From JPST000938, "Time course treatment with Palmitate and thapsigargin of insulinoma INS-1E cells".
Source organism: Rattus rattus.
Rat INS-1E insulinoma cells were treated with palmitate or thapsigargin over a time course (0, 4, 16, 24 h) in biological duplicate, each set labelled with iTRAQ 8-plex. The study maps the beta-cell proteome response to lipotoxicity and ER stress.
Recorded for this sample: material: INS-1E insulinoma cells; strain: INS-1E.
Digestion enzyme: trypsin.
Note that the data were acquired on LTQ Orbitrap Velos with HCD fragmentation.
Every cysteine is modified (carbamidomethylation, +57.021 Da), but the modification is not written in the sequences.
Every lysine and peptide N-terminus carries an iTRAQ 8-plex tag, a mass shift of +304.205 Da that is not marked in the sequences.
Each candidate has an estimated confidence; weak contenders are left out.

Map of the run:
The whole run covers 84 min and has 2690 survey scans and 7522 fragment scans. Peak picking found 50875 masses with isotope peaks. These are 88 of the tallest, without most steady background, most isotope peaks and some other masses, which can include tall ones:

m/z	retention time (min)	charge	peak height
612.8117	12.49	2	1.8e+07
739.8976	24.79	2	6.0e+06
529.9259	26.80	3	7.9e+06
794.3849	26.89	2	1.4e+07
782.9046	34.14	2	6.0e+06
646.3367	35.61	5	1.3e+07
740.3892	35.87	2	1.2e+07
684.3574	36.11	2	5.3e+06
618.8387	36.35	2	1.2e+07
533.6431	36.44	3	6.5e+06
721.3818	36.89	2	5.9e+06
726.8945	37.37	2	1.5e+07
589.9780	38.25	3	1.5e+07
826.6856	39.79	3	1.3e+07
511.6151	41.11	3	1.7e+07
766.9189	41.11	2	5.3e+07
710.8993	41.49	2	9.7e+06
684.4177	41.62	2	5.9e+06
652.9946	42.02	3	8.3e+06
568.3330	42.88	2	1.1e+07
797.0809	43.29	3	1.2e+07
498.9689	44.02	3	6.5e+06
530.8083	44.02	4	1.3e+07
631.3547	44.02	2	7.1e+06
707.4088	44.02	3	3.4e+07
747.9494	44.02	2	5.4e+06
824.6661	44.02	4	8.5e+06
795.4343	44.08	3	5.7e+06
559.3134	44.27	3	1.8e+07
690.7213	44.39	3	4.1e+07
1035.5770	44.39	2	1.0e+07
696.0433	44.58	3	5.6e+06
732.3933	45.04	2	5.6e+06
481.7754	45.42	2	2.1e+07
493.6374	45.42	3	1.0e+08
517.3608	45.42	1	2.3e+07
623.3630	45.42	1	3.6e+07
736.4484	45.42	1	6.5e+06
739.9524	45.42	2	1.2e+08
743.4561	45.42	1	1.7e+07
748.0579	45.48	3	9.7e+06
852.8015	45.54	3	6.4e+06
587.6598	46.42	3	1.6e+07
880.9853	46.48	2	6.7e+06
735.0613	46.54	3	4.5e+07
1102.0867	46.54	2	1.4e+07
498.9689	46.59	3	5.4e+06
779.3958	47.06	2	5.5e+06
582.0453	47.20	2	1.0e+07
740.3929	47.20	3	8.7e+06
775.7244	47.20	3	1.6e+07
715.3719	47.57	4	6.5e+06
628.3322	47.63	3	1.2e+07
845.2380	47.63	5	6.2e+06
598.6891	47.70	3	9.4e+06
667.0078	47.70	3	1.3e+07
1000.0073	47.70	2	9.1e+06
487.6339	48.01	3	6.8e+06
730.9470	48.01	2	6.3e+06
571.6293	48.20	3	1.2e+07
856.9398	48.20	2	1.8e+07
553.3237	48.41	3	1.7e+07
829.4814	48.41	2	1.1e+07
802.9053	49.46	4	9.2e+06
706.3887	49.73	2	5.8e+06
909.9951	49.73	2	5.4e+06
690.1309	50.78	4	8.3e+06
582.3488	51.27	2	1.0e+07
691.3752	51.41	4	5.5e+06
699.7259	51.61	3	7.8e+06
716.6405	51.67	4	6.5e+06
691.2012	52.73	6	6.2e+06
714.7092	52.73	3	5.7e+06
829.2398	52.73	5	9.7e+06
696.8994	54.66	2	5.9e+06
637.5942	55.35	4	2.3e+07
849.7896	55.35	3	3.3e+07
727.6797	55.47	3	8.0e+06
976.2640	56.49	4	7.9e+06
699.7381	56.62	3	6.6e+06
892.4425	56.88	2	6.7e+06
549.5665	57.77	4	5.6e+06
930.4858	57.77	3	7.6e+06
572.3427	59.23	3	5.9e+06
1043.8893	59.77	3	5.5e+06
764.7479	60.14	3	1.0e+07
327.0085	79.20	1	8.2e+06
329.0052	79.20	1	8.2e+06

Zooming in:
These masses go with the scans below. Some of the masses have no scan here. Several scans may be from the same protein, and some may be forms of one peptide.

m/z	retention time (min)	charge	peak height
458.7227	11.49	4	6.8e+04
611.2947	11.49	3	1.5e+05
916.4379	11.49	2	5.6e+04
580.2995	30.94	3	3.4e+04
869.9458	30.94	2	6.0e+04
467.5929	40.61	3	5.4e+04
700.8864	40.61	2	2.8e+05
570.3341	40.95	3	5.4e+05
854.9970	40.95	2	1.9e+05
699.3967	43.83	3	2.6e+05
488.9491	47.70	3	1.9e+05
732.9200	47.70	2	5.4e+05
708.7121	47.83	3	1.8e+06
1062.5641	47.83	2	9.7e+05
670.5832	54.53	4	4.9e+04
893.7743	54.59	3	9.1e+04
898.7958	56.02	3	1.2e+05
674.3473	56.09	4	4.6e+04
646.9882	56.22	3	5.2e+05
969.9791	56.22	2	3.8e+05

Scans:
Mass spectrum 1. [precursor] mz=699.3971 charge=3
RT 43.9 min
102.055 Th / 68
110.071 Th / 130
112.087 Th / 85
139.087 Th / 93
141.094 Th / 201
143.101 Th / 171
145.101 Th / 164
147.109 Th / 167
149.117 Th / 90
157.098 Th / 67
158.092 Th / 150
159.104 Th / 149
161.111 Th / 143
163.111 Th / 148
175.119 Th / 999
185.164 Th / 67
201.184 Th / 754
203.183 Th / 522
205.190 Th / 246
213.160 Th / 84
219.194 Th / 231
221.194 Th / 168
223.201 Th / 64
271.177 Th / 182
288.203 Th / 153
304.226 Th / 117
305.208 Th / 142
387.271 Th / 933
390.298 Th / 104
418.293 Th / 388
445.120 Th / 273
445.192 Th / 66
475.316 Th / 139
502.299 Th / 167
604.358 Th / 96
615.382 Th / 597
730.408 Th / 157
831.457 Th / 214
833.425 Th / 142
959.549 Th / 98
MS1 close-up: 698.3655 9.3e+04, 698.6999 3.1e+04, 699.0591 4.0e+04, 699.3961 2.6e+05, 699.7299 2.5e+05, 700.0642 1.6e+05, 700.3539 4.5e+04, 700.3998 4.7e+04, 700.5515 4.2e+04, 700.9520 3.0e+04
Peak labels: y1 (175.12); y3 (387.27); y5 (615.38); b1 (418.29); y7 (831.46); y2-17 (271.18); y4 (502.30); y6 (730.41); y2 (288.20); y1-17 (158.09); b5 (833.43); whole tag (305.21); b2 (475.32); a1 (390.30); b3 (604.36); imm(R-17) (112.09); VI internal (213.16); imm(E) (102.06); VI-28 internal (185.16); TDLD internal (445.19)
Suggested sequence: LGENDKTDLDVIR (confidence 99%)
Source protein: Protein FRA10AC1 homolog (Fra10ac1, Q5FVF1, Rattus norvegicus)

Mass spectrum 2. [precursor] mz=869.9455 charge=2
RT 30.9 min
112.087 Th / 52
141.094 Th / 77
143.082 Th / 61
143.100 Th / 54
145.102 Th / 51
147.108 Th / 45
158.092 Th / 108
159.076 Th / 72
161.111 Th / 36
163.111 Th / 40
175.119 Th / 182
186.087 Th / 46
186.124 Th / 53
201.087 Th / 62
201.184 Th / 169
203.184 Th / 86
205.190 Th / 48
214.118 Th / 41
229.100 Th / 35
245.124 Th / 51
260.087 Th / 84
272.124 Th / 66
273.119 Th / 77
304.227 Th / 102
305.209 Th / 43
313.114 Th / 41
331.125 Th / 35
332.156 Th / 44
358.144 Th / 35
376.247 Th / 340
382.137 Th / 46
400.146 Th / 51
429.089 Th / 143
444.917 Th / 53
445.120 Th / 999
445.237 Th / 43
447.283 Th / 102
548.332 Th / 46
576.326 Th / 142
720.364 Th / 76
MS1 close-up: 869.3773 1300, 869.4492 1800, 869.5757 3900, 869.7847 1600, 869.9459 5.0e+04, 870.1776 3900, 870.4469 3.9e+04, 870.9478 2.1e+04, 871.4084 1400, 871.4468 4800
Peak labels: b1 (376.25); y1 (175.12); b3 (576.33); y1-17 (158.09); b2 (447.28); SGD internal (260.09); SAN internal (273.12); y7 (720.36); imm(R-17) (112.09); y2-17 (245.12); a3 (548.33); y3-17 (332.16); whole tag (305.21); ASGD internal (331.13)
Suggested sequence: AAEIASGDSANVSSR (confidence 90%)
Source protein: Phosphatidylinositol 4,5-bisphosphate 3-kinase catalytic subunit beta isoform (Pik3cb, Q9Z1L0, Rattus norvegicus)

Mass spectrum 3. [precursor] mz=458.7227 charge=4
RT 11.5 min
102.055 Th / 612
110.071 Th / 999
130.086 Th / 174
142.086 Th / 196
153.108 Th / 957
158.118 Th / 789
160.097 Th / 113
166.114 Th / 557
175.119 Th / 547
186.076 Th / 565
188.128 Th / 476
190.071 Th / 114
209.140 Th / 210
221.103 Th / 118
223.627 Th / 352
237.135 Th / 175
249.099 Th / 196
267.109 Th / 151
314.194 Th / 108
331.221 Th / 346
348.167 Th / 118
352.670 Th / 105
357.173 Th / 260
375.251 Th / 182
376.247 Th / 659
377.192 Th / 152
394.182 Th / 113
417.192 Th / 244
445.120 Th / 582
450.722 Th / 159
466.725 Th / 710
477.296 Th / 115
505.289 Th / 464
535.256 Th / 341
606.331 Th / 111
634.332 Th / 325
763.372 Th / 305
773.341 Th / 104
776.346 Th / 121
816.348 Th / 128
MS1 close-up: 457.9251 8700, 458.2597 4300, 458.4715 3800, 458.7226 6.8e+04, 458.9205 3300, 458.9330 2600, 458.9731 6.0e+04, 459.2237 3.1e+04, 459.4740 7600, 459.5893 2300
Peak labels: imm(H) (110.07); y7^2 (466.73); b1 (376.25); imm(E) (102.06); y2^2 (166.11); y1 (175.12); b2 (505.29); y3^2 (223.63); y2 (331.22); y8^2 (535.26); b3 (634.33); b4 (763.37); y8^3 (357.17); y6^2 (417.19); HV-28 internal (209.14); EH-18 internal (249.10); HV internal (237.14); b5^2 (450.72); EH internal (267.11); y6-17 (816.35); a2 (477.30); y2-17 (314.19); y5^2 (352.67)
Suggested sequence: AEEEHVEEEDRR (confidence 99%)
Source protein: Erythrocyte membrane protein band 4.1-like 3 (Epb41l3, A6KF70, Rattus norvegicus)

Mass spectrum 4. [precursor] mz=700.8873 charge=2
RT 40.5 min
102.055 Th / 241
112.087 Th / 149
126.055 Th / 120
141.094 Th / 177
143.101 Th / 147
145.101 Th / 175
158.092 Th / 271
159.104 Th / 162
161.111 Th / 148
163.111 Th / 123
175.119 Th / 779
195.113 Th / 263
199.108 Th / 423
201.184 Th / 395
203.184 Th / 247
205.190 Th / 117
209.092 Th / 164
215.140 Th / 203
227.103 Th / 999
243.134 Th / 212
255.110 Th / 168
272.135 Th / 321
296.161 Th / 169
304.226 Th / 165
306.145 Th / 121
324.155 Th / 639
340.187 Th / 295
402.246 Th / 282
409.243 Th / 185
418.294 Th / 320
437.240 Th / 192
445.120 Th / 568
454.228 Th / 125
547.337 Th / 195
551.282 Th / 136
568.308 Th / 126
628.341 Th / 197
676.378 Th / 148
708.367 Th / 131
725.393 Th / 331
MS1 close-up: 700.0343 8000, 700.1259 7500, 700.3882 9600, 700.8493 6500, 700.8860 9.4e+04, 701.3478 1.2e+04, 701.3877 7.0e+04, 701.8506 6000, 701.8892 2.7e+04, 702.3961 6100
Peak labels: y1 (175.12); EPP internal (324.16); y6 (725.39); y2-17 (272.14); b1 (418.29); PEL internal (340.19); y3 (402.25); y1-17 (158.09); imm(E) (102.06); y5 (628.34); b2 (547.34); PPEL internal (437.24); imm(R-17) (112.09); b3 (676.38); PPELN internal (551.28); y6-17 (708.37); PELN internal (454.23); EPP-18 internal (306.15)
Suggested sequence: LEEPPELNR (confidence 99%)
Source protein: Interferon regulatory factor 2 binding protein 2 (Irf2bp2, A0A8I5ZR43, Rattus norvegicus)

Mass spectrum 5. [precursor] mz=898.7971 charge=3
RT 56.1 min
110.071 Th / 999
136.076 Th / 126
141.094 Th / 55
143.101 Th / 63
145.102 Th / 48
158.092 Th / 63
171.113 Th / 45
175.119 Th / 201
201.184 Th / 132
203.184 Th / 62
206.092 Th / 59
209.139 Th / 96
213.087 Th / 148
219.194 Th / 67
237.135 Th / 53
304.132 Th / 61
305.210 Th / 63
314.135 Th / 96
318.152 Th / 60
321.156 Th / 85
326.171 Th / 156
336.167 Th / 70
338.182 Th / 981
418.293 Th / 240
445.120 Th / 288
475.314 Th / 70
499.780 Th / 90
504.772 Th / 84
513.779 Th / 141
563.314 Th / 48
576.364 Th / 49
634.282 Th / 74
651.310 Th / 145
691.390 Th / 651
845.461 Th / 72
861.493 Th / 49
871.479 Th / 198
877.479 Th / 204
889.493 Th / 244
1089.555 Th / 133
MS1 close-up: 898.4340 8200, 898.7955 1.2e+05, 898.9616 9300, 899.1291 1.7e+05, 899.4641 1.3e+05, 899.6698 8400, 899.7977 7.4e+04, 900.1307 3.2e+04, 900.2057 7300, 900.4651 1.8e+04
Peak labels: imm(H) (110.07); y2 (338.18); b4 (691.39); b6 (889.49); b1 (418.29); y7 (877.48); y1 (175.12); b6-18 (871.48); PDL internal (326.17); DP internal (213.09); y5 (651.31); b7^2 (513.78); y9 (1089.56); imm(Y) (136.08); TDP internal (314.14); HV-28 internal (209.14); y2-17 (321.16); b7-18^2 (504.77); y5-17 (634.28); PTH internal (336.17); b2 (475.31); y1-17 (158.09); whole tag (305.21); VM[Oxidation]G internal (304.13); M[Oxidation]GL internal (318.15); HV internal (237.14); a6 (861.49); b3 (576.36); b8^2 (563.31); GL internal (171.11)
Suggested sequence: LGTDPTHVM[Oxidation]GLYPDLLPTDYR (confidence 99%)
Source protein: VPS39 subunit of HOPS complex (Vps39, A0A0G2KA50, Rattus norvegicus)

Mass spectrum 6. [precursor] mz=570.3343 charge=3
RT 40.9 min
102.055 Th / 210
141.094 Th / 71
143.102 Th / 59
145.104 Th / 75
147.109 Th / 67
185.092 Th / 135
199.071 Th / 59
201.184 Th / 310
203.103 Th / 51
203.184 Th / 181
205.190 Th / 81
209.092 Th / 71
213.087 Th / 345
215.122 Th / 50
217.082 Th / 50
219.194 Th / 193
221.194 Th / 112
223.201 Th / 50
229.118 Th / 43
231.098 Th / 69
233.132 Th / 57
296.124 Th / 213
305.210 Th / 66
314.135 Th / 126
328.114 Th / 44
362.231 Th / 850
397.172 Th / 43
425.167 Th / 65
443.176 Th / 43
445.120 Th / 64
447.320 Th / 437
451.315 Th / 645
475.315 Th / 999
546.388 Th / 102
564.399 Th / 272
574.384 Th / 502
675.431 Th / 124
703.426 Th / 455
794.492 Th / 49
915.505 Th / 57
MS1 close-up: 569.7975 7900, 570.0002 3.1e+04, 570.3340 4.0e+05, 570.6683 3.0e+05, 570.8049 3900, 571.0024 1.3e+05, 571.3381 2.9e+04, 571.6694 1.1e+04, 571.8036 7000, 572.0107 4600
Peak labels: b2 (475.32); b1 (362.23); y1 (451.32); b3 (574.38); b4 (703.43); a2 (447.32); PD internal (213.09); y2 (564.40); PDT-18 internal (296.12); imm(E) (102.06); PD-28 internal (185.09); PDT internal (314.14); y3-18 (675.43); a3 (546.39); TE internal (231.10); whole tag (305.21); DT-18 internal (199.07); b6 (915.51); TE-28 internal (203.10); DT internal (217.08); y4 (794.49); VE internal (229.12); EPDT internal (443.18)
Suggested sequence: GIVEPDTEIK (confidence 99%)
Source protein: Tyrosine-protein phosphatase non-receptor type substrate 1 (Sirpa, P97710, Rattus norvegicus)

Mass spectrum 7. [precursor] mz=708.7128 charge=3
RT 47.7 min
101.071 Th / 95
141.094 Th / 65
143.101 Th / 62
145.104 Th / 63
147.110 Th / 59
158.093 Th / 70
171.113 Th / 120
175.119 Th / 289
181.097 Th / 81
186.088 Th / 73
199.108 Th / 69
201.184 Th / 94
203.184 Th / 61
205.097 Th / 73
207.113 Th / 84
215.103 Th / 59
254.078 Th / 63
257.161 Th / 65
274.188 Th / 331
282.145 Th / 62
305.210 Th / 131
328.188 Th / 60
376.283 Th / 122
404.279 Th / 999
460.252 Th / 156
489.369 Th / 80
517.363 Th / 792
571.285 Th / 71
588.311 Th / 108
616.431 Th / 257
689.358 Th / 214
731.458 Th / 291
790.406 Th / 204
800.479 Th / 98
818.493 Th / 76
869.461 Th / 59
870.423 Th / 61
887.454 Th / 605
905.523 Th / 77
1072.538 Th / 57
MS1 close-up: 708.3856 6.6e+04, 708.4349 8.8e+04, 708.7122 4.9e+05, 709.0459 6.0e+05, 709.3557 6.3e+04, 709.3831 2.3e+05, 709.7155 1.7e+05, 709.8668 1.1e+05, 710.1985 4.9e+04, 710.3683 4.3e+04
Peak labels: b1 (404.28); b2 (517.36); y8 (887.45); y2 (274.19); b4 (731.46); y1 (175.12); b3 (616.43); y6 (689.36); y7 (790.41); y4 (460.25); whole tag (305.21); a1 (376.28); PT-28 internal (171.11); y5 (588.31); b5-18 (800.48); imm(Q) (101.07); PT-18 internal (181.10); a2 (489.37); b6 (905.52); b5 (818.49); FG internal (205.10); GQ internal (186.09); y5-17 (571.29); y1-17 (158.09); PT internal (199.11); y2-17 (257.16); y8-17 (870.42); LVD internal (328.19); VD internal (215.10); y10 (1072.54)
Suggested sequence: VLVDSSFGQPTTQGEVR (confidence 99%)
Source protein: Cleavage and polyadenylation specific factor 1 (Cpsf1, A0A0G2JYV2, Rattus norvegicus)

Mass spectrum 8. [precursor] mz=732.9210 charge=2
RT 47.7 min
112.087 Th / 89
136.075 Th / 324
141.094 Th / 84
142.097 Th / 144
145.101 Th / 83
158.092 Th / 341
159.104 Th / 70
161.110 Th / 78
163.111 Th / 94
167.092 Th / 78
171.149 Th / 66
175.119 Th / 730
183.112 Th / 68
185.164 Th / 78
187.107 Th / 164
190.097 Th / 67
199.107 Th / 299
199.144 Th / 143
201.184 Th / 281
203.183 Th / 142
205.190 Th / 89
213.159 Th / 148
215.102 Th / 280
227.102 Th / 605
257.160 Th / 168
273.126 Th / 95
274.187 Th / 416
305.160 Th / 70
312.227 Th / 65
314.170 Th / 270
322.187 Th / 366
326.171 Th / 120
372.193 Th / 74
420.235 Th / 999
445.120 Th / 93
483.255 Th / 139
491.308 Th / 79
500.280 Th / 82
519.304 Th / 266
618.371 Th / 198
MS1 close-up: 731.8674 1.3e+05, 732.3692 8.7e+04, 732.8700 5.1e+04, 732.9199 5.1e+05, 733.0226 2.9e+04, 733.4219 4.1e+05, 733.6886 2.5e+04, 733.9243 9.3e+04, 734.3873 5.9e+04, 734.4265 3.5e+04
Peak labels: b1 (420.24); y1 (175.12); PE internal (227.10); y2 (274.19); y1-17 (158.09); imm(Y) (136.08); PE-28 internal (199.11); b2 (519.30); b3 (618.37); y2-17 (257.16); VL internal (213.16); VV internal (199.14); y4-17 (483.26); PEV internal (326.17); imm(R-17) (112.09); y4 (500.28); a2 (491.31); VL-28 internal (185.16); VV-28 internal (171.15); VVL internal (312.23)
Suggested sequence: DVVLAYPEVR (confidence 99%)
Source protein: ATP-dependent RNA helicase A (Dhx9, A0A8I6ABZ7, Rattus norvegicus)

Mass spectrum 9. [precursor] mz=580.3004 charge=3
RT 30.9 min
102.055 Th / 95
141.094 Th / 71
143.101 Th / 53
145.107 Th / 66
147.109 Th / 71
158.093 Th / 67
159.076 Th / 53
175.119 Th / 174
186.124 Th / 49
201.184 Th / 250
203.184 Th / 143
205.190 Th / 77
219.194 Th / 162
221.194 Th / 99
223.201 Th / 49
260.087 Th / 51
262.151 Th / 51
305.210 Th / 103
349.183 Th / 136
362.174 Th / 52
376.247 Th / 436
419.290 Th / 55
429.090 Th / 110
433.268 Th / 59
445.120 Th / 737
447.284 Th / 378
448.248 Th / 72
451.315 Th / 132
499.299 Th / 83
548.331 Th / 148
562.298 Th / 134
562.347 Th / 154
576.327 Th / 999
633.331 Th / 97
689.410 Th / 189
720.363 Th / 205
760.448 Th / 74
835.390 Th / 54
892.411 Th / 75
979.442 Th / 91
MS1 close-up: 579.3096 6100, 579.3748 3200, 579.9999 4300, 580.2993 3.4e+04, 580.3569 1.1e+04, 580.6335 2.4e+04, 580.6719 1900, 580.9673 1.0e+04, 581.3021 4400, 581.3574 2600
The same neutral mass as scan 2, at another charge and at about the same time. The peaks in common include scan 2's b1, b2, b3, y1 and y7.
Peak labels: b3 (576.33); b1 (376.25); b2 (447.28); y7 (720.36); b4 (689.41); y1 (175.12); a3 (548.33); y3 (349.18); y5 (562.30); whole tag (305.21); y6 (633.33); imm(E) (102.06); y10 (979.44); y9 (892.41); b5 (760.45); y4 (448.25); y1-17 (158.09); a2 (419.29); y8 (835.39); AS internal (159.08); SGD internal (260.09); y2 (262.15)
Suggested sequence: AAEIASGDSANVSSR (confidence 99%)
Source protein: Phosphatidylinositol 4,5-bisphosphate 3-kinase catalytic subunit beta isoform (Pik3cb, Q9Z1L0, Rattus norvegicus)

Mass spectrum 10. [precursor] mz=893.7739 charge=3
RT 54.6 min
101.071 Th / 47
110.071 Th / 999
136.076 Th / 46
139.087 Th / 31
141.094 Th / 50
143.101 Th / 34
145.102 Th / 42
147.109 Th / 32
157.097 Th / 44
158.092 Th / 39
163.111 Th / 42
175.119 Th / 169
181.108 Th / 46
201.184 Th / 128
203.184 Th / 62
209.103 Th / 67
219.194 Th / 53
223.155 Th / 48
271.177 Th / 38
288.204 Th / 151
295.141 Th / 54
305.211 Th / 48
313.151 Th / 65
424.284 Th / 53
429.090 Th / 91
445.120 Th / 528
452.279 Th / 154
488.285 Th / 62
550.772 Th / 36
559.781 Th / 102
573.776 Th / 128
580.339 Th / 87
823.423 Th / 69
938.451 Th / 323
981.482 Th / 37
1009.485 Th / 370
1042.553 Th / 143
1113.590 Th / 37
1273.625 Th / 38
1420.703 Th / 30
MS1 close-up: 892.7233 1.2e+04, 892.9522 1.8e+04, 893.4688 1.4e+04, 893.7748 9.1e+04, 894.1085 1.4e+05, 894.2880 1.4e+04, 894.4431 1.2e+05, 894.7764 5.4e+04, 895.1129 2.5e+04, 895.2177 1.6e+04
Peak labels: imm(H) (110.07); b6 (1009.49); b5 (938.45); y1 (175.12); b1 (452.28); y2 (288.20); y9 (1042.55); b7^2 (573.78); b2 (580.34); b4 (823.42); AH internal (209.10); PSQ internal (313.15); y4 (488.29); PSQ-18 internal (295.14); a1 (424.28); whole tag (305.21); imm(Q) (101.07); AH-28 internal (181.11); y1-17 (158.09); y2-17 (271.18); y11 (1273.63); a6 (981.48); y10 (1113.59); y12 (1420.70)
Suggested sequence: FQQDDAHIFCAPSQLEAEIR (confidence 99%)
Source protein: Threonine--tRNA ligase, mitochondrial (Tars2, Q68FW7, Rattus norvegicus)

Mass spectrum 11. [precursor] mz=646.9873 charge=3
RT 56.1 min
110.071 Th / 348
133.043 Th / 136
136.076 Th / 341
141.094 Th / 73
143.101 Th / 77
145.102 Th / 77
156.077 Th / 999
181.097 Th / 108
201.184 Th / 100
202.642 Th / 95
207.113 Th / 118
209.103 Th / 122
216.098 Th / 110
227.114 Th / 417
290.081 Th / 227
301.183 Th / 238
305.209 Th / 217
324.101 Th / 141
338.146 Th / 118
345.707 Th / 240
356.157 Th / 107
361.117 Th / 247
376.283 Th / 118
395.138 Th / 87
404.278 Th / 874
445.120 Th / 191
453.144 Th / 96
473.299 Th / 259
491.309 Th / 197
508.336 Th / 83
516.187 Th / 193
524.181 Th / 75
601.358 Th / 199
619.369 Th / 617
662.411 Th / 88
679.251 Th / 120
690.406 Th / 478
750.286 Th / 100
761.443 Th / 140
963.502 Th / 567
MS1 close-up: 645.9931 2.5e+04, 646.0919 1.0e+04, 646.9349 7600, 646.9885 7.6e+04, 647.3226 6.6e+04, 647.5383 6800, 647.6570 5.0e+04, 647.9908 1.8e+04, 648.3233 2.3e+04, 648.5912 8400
Peak labels: y1 (156.08); b1 (404.28); b3 (619.37); b7 (963.50); b4 (690.41); y2 (227.11); imm(H) (110.07); imm(Y) (136.08); b2-18 (473.30); CEA internal (361.12); CE internal (290.08); whole tag (305.21); b3-18 (601.36); b2 (491.31); y4 (516.19); YC internal (324.10); b5 (761.44); imm(C(cam)) (133.04); y2-18 (209.10); y5 (679.25); a1 (376.28); y3-18 (338.15); SQ internal (216.10); y3 (356.16); y6 (750.29); YCE internal (453.14); a4 (662.41); AYC internal (395.14); AYCE internal (524.18)
Suggested sequence: VSQAASDLLAYCEAH (confidence 99%)
Source protein: Guanine nucleotide-binding protein subunit gamma (Gng4, A0A8I6AF64, Rattus norvegicus)

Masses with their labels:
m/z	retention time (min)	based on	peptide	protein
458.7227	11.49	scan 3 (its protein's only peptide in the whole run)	AEEEHVEEEDRR	Epb41l3 (rests on one peptide)
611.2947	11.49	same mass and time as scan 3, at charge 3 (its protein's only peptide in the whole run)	AEEEHVEEEDRR	Epb41l3 (rests on one peptide)
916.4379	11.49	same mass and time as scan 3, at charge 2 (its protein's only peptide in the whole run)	AEEEHVEEEDRR	Epb41l3 (rests on one peptide)
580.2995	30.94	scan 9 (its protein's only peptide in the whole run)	AAEIASGDSANVSSR	Pik3cb (rests on one peptide)
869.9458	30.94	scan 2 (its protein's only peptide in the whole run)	AAEIASGDSANVSSR	Pik3cb (rests on one peptide)
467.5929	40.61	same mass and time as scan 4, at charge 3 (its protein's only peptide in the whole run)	LEEPPELNR	Irf2bp2 (rests on one peptide)
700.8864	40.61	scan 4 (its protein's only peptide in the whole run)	LEEPPELNR	Irf2bp2 (rests on one peptide)
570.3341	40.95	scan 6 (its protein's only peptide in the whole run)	GIVEPDTEIK	Sirpa (rests on one peptide)
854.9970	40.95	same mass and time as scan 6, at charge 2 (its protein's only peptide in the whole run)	GIVEPDTEIK	Sirpa (rests on one peptide)
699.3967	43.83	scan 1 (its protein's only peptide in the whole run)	LGENDKTDLDVIR	Fra10ac1 (rests on one peptide)
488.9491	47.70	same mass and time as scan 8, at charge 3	DVVLAYPEVR	Dhx9
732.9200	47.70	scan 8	DVVLAYPEVR	Dhx9
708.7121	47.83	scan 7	VLVDSSFGQPTTQGEVR	Cpsf1
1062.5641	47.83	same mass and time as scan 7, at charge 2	VLVDSSFGQPTTQGEVR	Cpsf1
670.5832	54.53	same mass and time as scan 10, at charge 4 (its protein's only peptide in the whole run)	FQQDDAHIFCAPSQLEAEIR	Tars2 (rests on one peptide)
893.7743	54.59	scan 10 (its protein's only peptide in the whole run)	FQQDDAHIFCAPSQLEAEIR	Tars2 (rests on one peptide)
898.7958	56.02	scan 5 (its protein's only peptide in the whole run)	LGTDPTHVM[Oxidation]GLYPDLLPTDYR	Vps39 (rests on one peptide)
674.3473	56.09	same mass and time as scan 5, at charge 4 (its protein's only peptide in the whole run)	LGTDPTHVM[Oxidation]GLYPDLLPTDYR	Vps39 (rests on one peptide)
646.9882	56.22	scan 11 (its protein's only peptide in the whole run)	VSQAASDLLAYCEAH	Gng4 (rests on one peptide)
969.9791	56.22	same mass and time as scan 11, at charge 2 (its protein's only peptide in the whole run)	VSQAASDLLAYCEAH	Gng4 (rests on one peptide)